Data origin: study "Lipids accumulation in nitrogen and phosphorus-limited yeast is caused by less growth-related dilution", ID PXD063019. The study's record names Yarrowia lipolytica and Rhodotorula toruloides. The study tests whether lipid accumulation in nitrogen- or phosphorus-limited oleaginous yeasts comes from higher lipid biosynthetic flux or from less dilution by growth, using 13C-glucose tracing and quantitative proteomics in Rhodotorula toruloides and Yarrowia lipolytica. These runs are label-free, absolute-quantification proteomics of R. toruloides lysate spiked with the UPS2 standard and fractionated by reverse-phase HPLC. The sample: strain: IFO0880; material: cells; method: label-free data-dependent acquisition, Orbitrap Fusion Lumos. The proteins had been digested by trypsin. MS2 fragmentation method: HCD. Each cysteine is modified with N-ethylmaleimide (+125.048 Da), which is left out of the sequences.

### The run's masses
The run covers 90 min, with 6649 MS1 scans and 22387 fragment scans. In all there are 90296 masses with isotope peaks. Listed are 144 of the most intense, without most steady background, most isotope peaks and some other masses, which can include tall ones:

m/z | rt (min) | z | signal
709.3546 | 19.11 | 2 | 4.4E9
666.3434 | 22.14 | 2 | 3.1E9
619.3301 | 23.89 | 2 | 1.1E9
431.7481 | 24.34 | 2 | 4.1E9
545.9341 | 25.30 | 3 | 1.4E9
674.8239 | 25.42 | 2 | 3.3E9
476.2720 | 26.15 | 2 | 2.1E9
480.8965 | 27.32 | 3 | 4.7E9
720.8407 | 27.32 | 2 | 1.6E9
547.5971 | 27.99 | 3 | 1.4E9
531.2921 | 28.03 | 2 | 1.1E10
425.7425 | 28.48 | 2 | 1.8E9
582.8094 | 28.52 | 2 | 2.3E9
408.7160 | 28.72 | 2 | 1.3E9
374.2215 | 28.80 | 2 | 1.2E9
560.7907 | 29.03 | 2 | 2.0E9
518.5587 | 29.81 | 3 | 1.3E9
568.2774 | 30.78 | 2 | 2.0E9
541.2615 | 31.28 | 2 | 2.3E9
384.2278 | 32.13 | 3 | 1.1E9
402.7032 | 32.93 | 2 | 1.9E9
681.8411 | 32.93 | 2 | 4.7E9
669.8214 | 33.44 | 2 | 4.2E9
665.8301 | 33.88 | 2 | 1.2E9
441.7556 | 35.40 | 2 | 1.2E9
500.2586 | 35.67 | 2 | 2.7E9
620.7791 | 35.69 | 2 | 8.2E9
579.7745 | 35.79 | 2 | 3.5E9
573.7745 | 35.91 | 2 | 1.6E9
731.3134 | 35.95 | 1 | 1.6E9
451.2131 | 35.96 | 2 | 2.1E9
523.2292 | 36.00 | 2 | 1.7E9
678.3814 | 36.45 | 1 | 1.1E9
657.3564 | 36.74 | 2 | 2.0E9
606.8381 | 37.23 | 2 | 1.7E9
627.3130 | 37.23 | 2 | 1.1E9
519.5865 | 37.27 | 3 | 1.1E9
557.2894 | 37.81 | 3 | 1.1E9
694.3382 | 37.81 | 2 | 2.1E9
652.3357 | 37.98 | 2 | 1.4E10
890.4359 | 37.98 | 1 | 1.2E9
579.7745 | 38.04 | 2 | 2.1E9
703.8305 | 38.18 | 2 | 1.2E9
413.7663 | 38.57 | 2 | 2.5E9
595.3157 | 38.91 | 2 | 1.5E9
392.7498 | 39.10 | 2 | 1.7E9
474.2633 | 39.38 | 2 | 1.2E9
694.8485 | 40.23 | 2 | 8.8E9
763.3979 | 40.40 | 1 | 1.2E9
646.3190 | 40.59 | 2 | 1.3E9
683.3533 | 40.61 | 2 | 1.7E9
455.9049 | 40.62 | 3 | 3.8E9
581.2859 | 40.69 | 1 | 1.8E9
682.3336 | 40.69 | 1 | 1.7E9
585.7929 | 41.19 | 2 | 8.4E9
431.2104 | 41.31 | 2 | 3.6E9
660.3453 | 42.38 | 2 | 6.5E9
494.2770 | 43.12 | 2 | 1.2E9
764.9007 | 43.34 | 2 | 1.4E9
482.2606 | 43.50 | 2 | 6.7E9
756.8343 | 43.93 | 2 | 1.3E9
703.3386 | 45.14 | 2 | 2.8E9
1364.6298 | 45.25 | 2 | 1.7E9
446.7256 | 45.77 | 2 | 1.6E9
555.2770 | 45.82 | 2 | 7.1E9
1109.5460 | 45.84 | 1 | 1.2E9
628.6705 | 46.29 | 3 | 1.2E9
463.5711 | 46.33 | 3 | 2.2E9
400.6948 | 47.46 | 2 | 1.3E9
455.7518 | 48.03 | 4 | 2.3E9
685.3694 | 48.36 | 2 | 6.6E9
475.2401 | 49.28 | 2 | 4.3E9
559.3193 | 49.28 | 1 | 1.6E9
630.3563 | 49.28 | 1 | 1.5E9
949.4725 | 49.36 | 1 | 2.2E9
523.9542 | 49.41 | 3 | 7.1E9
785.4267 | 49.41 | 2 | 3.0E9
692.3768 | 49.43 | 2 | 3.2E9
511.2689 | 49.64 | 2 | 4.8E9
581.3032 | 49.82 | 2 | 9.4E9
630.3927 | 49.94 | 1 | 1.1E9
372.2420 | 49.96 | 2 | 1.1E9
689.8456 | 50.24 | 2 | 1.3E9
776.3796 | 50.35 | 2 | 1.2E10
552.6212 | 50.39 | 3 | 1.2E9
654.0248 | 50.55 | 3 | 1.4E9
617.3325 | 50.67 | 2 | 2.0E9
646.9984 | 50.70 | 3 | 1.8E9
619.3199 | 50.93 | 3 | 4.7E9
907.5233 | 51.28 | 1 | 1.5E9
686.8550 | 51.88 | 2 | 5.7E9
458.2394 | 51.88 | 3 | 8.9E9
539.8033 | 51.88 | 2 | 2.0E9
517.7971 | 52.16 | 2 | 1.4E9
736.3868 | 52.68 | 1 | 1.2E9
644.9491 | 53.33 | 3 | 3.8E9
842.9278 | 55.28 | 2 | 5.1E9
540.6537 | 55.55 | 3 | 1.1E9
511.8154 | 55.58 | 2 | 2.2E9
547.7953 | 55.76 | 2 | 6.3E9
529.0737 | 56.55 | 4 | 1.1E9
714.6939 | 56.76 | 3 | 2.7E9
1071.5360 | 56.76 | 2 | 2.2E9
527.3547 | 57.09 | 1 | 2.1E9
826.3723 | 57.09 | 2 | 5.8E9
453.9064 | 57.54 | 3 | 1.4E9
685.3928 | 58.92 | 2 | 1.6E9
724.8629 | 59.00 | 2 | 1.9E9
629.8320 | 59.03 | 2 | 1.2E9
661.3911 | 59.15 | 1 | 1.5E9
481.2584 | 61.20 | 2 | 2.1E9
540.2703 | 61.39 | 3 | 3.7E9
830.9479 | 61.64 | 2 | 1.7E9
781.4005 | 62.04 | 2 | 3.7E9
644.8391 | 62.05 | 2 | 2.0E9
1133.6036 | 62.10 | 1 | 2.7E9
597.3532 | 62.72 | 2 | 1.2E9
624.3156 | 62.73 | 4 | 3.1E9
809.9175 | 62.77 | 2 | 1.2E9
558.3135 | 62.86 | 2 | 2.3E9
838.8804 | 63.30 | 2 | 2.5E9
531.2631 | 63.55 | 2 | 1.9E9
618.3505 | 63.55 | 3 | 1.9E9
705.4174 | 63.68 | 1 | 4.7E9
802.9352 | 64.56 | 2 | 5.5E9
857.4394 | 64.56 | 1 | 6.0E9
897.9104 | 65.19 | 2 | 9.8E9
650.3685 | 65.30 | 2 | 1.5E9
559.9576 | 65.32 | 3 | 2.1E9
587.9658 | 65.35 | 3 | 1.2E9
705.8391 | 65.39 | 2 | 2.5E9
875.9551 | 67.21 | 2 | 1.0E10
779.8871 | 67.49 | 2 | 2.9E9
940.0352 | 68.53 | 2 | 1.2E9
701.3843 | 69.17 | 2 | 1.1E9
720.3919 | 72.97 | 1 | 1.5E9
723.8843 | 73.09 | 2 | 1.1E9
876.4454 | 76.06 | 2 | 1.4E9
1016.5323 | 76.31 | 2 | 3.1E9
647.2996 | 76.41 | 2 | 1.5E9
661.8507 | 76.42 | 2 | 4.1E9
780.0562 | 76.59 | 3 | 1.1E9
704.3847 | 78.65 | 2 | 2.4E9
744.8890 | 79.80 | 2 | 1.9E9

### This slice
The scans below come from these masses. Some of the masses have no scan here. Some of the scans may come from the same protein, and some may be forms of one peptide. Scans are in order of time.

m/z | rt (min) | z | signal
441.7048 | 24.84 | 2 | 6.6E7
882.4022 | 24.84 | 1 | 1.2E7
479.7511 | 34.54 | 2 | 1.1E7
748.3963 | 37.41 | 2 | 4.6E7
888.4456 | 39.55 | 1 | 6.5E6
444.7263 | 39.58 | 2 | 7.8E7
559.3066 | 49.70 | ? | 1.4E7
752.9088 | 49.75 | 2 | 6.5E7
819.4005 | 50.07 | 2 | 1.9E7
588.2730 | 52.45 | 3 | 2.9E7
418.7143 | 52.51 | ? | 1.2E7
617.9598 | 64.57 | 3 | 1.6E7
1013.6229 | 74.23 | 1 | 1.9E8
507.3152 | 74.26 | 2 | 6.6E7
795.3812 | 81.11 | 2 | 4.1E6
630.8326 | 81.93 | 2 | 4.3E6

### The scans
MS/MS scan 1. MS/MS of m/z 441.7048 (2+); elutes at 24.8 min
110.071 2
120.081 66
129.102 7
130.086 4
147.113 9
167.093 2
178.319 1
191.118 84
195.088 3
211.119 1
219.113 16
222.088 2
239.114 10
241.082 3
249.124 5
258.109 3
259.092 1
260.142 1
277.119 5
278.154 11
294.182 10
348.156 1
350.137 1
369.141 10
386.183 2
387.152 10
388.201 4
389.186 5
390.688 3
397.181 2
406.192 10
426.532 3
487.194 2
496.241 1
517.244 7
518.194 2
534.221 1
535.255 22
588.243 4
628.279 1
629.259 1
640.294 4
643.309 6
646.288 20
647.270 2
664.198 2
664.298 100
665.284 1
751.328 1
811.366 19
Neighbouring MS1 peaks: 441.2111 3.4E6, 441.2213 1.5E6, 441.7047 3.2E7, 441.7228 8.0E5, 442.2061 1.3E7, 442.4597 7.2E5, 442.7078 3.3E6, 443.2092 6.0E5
Best candidate: AFEEQMK
Confidence in the match: confident
What each peak is: 147.113 = y1 | 278.154 = y2 | 535.255 = y4 | 664.298 = y5 | 811.366 = y6 | 219.113 = b2 | 348.156 = b3 | 129.102 = y1-H2O | 130.086 = y1-NH3 | 260.142 = y2-H2O | 388.201 = y3-H2O | 389.186 = y3-NH3 | 517.244 = y4-H2O | 646.288 = y5-H2O | 647.270 = y5-NH3 | 397.181 = y6-H2O++ | 191.118 = a2 | 241.082 = internal-EE-H2O | 249.124 = internal-FE-CO | 258.109 = internal-EQ | 259.092 = internal-EE | 277.119 = internal-FE | 369.141 = internal-EEQ-H2O | 387.152 = internal-EEQ | 518.194 = internal-EEQM | 534.221 = internal-FEEQ | 120.081 = imm. F

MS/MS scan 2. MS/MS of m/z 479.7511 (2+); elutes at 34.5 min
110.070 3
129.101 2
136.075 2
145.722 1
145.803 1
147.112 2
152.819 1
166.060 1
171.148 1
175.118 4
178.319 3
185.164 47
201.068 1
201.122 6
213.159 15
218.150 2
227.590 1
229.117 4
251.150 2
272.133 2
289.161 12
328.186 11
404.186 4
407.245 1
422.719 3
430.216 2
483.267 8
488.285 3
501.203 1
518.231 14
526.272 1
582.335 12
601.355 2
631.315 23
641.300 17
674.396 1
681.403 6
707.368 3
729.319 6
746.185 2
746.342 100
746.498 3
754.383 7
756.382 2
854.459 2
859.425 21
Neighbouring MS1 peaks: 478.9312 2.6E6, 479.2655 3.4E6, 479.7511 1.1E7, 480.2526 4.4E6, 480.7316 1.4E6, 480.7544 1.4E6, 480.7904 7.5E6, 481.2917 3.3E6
Best candidate: VLDLNDNR
Confidence in the match: confident
What each peak is: 175.118 = y1 | 289.161 = y2 | 404.186 = y3 | 518.231 = y4 | 631.315 = y5 | 746.342 = y6 | 859.425 = y7 | 430.216 = y7++ | 213.159 = b2 | 328.186 = b3 | 272.133 = y2-NH3 | 501.203 = y4-NH3 | 729.319 = y6-NH3 | 185.164 = a2 | 201.122 = internal-LD-CO | 229.117 = internal-LD

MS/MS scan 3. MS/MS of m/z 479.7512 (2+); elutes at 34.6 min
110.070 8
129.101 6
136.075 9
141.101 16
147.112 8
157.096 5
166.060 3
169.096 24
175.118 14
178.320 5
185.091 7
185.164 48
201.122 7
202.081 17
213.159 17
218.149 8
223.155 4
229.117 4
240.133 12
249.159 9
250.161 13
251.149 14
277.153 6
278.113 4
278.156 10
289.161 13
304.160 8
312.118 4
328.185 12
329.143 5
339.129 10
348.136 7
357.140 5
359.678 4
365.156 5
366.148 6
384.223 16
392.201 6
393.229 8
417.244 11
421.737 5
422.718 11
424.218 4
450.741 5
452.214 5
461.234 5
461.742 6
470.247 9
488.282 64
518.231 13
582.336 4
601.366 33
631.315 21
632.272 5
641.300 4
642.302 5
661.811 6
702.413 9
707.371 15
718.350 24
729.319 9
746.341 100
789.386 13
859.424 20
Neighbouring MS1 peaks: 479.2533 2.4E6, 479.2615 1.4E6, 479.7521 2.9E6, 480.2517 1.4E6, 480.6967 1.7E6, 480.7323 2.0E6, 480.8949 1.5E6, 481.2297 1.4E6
The same precursor as scan 2 and at about the same time. Shared peaks include scan 2's b2, b3, y1, y2, y4, y5, y6 and y7.
Best candidate: VLDLNDNR
Confidence in the match: confident
What each peak is: 175.118 = y1 | 289.161 = y2 | 518.231 = y4 | 631.315 = y5 | 746.341 = y6 | 859.424 = y7 | 213.159 = b2 | 328.185 = b3 | 729.319 = y6-NH3 | 365.156 = y6-NH3++ | 185.164 = a2

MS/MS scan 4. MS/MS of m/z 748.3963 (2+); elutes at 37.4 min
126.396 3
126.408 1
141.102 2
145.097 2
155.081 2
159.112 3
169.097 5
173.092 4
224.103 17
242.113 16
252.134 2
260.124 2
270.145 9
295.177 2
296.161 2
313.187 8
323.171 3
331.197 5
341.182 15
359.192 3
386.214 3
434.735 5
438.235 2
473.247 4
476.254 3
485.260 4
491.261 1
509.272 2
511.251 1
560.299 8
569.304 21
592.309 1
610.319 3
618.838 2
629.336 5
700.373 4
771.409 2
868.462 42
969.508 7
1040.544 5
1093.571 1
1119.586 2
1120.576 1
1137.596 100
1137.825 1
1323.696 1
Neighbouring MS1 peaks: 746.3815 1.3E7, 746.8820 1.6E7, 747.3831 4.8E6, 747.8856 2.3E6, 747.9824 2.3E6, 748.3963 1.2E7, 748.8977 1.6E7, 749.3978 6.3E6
Best candidate: ATSVPATPAAGVSPGGR
Confidence in the match: confident
What each peak is: 386.214 = y4 | 473.247 = y5 | 629.336 = y7 | 700.373 = y8 | 771.409 = y9 | 868.462 = y10 | 434.735 = y10++ | 969.508 = y11 | 485.260 = y11++ | 1040.544 = y12 | 1137.596 = y13 | 569.304 = y13++ | 618.838 = y14++ | 1323.696 = y15 | 173.092 = b2 | 260.124 = b3 | 359.192 = b4 | 476.254 = y11-H2O++ | 1119.586 = y13-H2O | 1120.576 = y13-NH3 | 560.299 = y13-H2O++ | 155.081 = b2-H2O | 242.113 = b3-H2O | 341.182 = b4-H2O | 438.235 = b5-H2O | 509.272 = b6-H2O | 610.319 = b7-H2O | 145.097 = a2 | 331.197 = a4 | 141.102 = internal-PA-CO | 169.097 = internal-PA | 252.134 = internal-PAT-H2O | 270.145 = internal-PAT

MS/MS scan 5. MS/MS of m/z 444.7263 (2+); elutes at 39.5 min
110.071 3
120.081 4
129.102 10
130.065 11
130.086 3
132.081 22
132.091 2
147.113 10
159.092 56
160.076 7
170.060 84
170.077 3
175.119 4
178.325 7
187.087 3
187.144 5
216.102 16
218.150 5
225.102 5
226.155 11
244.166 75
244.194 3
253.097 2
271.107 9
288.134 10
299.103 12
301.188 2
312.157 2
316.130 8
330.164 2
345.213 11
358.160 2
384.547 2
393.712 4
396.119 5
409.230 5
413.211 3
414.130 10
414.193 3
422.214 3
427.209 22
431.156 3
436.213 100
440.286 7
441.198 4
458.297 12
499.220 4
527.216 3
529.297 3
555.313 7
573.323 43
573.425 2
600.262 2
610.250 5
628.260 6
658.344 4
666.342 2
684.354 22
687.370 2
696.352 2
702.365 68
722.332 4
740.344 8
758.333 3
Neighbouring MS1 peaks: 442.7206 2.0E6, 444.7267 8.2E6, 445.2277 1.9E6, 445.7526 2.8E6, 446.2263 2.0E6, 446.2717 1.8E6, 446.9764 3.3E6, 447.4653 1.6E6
Best candidate: WEDLTPK
Confidence in the match: confident
What each peak is: 147.113 = y1 | 244.166 = y2 | 345.213 = y3 | 458.297 = y4 | 573.323 = y5 | 702.365 = y6 | 316.130 = b2 | 431.156 = b3 | 129.102 = y1-H2O | 130.086 = y1-NH3 | 226.155 = y2-H2O | 440.286 = y4-H2O | 555.313 = y5-H2O | 684.354 = y6-H2O | 288.134 = a2 | 436.213 = precursor-NH3++ | 312.157 = internal-DLT-H2O | 330.164 = internal-DLT | 358.160 = internal-EDL | 159.092 = imm. W

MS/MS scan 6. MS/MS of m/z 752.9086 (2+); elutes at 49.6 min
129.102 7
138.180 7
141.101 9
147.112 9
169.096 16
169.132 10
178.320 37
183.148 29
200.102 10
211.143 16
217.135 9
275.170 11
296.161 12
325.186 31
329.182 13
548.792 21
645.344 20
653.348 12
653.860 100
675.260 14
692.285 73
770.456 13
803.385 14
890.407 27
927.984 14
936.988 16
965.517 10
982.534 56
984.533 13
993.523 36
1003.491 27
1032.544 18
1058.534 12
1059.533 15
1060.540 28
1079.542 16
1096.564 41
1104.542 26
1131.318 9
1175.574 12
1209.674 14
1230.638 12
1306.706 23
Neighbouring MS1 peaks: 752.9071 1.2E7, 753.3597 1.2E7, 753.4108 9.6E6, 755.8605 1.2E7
Best candidate: [Acetyl]-GVPINPDRPIEQK
Confidence in the match: confident
What each peak is: 147.112 = y1 | 275.170 = y2 | 770.456 = y6 | 982.534 = y8 | 1096.564 = y9 | 548.792 = y9++ | 1209.674 = y10 | 1306.706 = y11 | 653.860 = y11++ | 296.161 = b3 | 1230.638 = b11 | 129.102 = y1-H2O | 965.517 = y8-NH3 | 1079.542 = y9-NH3 | 645.344 = y11-NH3++ | 325.186 = internal-PIN
Probable second peptide in the scan: AGGGSATLSMAYAGYK, charge 2, m/z 752.86; its peaks: 890.407 = y8 | 1003.491 = y9 | 1104.542 = y10 | 1175.574 = y11

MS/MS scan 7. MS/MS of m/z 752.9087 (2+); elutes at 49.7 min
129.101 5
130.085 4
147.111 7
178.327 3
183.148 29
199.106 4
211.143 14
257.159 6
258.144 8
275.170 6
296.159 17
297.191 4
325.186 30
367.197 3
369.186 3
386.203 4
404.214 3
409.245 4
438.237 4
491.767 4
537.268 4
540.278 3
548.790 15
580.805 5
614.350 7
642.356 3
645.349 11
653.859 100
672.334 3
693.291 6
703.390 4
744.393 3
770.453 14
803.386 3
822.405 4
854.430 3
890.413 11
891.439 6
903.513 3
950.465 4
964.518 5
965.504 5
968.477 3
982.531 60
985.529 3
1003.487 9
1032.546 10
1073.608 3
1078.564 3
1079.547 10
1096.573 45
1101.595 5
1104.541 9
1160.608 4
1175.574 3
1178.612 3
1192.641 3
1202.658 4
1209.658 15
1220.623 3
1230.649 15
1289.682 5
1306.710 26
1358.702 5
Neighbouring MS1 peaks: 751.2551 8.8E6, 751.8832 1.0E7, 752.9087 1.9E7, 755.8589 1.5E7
Same precursor as scan 6 and at about the same time. Shared peaks include scan 6's y2, y6, y8, y9, y9++, y10, y11 and y11++.
Best candidate: [Acetyl]-GVPINPDRPIEQK
Confidence in the match: confident
What each peak is: 147.111 = y1 | 275.170 = y2 | 404.214 = y3 | 614.350 = y5 | 770.453 = y6 | 982.531 = y8 | 491.767 = y8++ | 1096.573 = y9 | 548.790 = y9++ | 1209.658 = y10 | 1306.710 = y11 | 653.859 = y11++ | 703.390 = y12++ | 199.106 = b2 | 296.159 = b3 | 409.245 = b4 | 1101.595 = b10 | 1230.649 = b11 | 1358.702 = b12 | 129.101 = y1-H2O | 130.085 = y1-NH3 | 257.159 = y2-H2O | 258.144 = y2-NH3 | 386.203 = y3-H2O | 964.518 = y8-H2O | 965.504 = y8-NH3 | 1078.564 = y9-H2O | 1079.547 = y9-NH3 | 540.278 = y9-NH3++ | 1192.641 = y10-NH3 | 1289.682 = y11-NH3 | 645.349 = y11-NH3++ | 1073.608 = a10 | 1202.658 = a11 | 744.393 = precursor-NH3++ | 183.148 = internal-PI-CO | 211.143 = internal-PI | 325.186 = internal-PIN | 369.186 = internal-PDR | 537.268 = internal-PINPD
Probable second peptide in the scan: AGGGSATLSMAYAGYK, charge 2, m/z 752.86; its peaks: 367.197 = y3 | 438.237 = y4 | 672.334 = y6 | 890.413 = y8 | 1003.487 = y9 | 1104.541 = y10 | 1175.574 = y11

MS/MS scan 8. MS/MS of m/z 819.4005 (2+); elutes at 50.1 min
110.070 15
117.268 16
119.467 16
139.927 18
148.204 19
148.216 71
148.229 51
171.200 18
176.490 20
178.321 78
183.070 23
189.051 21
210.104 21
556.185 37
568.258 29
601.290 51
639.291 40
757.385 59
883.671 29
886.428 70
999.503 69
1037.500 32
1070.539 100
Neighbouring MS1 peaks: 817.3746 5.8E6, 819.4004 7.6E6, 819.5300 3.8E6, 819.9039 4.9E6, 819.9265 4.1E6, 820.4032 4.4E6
Best candidate: GLMEHAIEGVPEAER
Confidence in the match: fairly confident
What each peak is: 601.290 = y5 | 757.385 = y7 | 886.428 = y8 | 999.503 = y9 | 1070.539 = y10 | 568.258 = b5 | 639.291 = b6 | 1037.500 = b10 | 110.070 = imm. H

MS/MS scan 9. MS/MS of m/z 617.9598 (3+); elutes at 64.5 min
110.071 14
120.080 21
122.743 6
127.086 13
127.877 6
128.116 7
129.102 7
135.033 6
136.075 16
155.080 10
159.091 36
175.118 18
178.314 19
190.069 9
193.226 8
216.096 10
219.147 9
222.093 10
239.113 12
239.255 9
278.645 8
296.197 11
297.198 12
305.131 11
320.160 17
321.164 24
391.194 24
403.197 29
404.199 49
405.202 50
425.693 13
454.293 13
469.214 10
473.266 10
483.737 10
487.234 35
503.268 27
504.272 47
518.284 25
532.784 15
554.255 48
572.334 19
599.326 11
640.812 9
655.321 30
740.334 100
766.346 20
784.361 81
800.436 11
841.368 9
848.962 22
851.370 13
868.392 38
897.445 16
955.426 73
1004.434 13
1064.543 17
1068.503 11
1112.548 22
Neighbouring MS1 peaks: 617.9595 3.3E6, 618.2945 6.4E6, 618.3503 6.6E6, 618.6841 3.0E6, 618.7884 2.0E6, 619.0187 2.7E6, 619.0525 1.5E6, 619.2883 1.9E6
Best candidate: HTFTPAELSQWYSER
Confidence in the match: confident
What each peak is: 175.118 = y1 | 391.194 = y3 | 554.255 = y4 | 740.334 = y5 | 868.392 = y6 | 955.426 = y7 | 1068.503 = y8 | 239.113 = b2 | 487.234 = b4 | 655.321 = b6 | 784.361 = b7 | 897.445 = b8 | 1112.548 = b10 | 851.370 = y6-NH3 | 425.693 = y6-H2O++ | 469.214 = b4-H2O | 766.346 = b7-H2O | 483.737 = b9-H2O++ | 640.812 = b11-H2O++ | 216.096 = internal-SQ | 110.071 = imm. H | 120.080 = imm. F | 136.075 = imm. Y | 159.091 = imm. W

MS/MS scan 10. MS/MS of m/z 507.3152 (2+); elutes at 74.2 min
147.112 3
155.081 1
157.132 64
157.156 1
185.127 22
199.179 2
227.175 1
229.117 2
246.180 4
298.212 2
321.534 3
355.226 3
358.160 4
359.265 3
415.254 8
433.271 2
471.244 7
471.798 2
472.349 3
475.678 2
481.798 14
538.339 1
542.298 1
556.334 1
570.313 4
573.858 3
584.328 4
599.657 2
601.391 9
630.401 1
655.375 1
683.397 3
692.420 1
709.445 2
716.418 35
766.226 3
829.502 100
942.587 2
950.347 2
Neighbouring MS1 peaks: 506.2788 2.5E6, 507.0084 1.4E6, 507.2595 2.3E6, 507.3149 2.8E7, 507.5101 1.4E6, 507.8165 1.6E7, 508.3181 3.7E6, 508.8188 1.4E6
Best candidate: AIIDELLVK
Confidence in the match: confident
What each peak is: 147.112 = y1 | 246.180 = y2 | 359.265 = y3 | 472.349 = y4 | 601.391 = y5 | 716.418 = y6 | 829.502 = y7 | 415.254 = y7++ | 942.587 = y8 | 471.798 = y8++ | 185.127 = b2 | 298.212 = b3 | 157.132 = a2 | 199.179 = internal-II-CO | 227.175 = internal-II | 229.117 = internal-ID | 358.160 = internal-IDE | 471.244 = internal-IIDE

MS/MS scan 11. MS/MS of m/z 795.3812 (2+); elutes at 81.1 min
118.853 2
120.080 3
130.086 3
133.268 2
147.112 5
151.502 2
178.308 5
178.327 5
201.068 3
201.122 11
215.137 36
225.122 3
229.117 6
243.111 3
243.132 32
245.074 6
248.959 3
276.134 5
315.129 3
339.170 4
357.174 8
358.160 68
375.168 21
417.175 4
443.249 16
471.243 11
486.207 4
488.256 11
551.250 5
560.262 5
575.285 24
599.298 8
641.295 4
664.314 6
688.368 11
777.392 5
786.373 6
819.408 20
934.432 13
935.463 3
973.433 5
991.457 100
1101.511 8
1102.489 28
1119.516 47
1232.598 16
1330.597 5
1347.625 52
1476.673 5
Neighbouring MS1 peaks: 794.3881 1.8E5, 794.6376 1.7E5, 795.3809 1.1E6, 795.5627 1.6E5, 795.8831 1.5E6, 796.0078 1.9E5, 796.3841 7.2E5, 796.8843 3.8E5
Best candidate: LEDLQGDMLSLCK
Confidence in the match: confident
What each peak is: 147.112 = y1 | 375.168 = y2 | 488.256 = y3 | 575.285 = y4 | 688.368 = y5 | 819.408 = y6 | 934.432 = y7 | 991.457 = y8 | 1119.516 = y9 | 560.262 = y9++ | 1232.598 = y10 | 1347.625 = y11 | 1476.673 = y12 | 243.132 = b2 | 358.160 = b3 | 471.243 = b4 | 599.298 = b5 | 130.086 = y1-NH3 | 1101.511 = y9-H2O | 551.250 = y9-H2O++ | 1330.597 = y11-NH3 | 225.122 = b2-H2O | 215.137 = a2 | 443.249 = a4 | 786.373 = precursor-H2O++ | 201.122 = internal-LS | 229.117 = internal-DL | 245.074 = internal-ED | 357.174 = internal-DLQ

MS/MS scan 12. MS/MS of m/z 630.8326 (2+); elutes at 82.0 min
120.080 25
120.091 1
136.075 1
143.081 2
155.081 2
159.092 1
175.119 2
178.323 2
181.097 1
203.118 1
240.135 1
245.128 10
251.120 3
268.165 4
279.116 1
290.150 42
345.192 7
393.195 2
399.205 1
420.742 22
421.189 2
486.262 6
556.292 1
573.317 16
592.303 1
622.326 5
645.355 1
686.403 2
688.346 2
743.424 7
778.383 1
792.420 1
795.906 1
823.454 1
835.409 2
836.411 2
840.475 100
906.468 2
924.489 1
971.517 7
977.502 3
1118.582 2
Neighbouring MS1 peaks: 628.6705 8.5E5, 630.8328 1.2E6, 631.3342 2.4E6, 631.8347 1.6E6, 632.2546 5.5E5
Best candidate: AAFMPGLPGLMR
Confidence in the match: confident
What each peak is: 175.119 = y1 | 573.317 = y5 | 686.403 = y6 | 743.424 = y7 | 840.475 = y8 | 420.742 = y8++ | 971.517 = y9 | 486.262 = y9++ | 1118.582 = y10 | 143.081 = b2 | 290.150 = b3 | 421.189 = b4 | 688.346 = b7 | 556.292 = y5-NH3 | 823.454 = y8-NH3 | 393.195 = a4 | 622.326 = precursor-NH3++ | 155.081 = internal-PG | 251.120 = internal-FM-CO | 268.165 = internal-PGL | 279.116 = internal-FM | 399.205 = internal-MPGL | 120.080 = imm. F

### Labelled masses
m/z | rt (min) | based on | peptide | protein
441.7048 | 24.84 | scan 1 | AFEEQMK | FGENESH: predicted gene_6.231 protein (A0A0K3CET5)
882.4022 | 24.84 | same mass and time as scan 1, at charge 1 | AFEEQMK | FGENESH: predicted gene_6.231 protein (A0A0K3CET5)
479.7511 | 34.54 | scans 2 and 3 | VLDLNDNR | FGENESH: predicted gene_6.231 protein (A0A0K3CET5)
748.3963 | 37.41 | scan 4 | ATSVPATPAAGVSPGGR | FGENESH: predicted gene_6.231 protein (A0A0K3CET5)
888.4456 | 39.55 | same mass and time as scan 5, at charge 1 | WEDLTPK | guanosine-diphosphatase (A0A0K3CMQ3)
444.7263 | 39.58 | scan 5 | WEDLTPK | guanosine-diphosphatase (A0A0K3CMQ3)
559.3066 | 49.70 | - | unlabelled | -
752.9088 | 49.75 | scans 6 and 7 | [Acetyl]-GVPINPDRPIEQK | FGENESH: predicted gene_6.231 protein (A0A0K3CET5)
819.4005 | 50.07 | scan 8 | GLMEHAIEGVPEAER | guanosine-diphosphatase (A0A0K3CMQ3)
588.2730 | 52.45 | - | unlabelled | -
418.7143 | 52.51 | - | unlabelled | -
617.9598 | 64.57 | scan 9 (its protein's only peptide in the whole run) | HTFTPAELSQWYSER | Subtelomeric hrmA-associated cluster protein AFUB-079030/YDR124W-like helical bundle domain-containing protein (A0A0K3CI95) (rests on one peptide)
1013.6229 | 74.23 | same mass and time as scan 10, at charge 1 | AIIDELLVK | FGENESH: predicted gene_6.231 protein (A0A0K3CET5)
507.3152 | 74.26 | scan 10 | AIIDELLVK | FGENESH: predicted gene_6.231 protein (A0A0K3CET5)
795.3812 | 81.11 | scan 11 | LEDLQGDMLSLCK | FGENESH: predicted gene_6.231 protein (A0A0K3CET5)
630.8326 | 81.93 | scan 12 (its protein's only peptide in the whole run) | AAFMPGLPGLMR | Phosphatidylserine decarboxylase (A0A511KQ36) (rests on one peptide)

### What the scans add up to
- Scans 1, 2, 3, 4, 6, 7, 10 and 11: 6 peptides of FGENESH: predicted gene_6.231 protein (FGENESH: predicted gene_6.231, A0A0K3CET5). These scans cover residues 72-84, 102-108, 280-296, 399-411, 603-610 and 650-658 of its 858 residues.
- Scans 5 and 8: 2 peptides of guanosine-diphosphatase (FGENESH: predicted gene_11.102, A0A0K3CMQ3). These scans cover residues 194-208 and 369-375 of its 566 residues.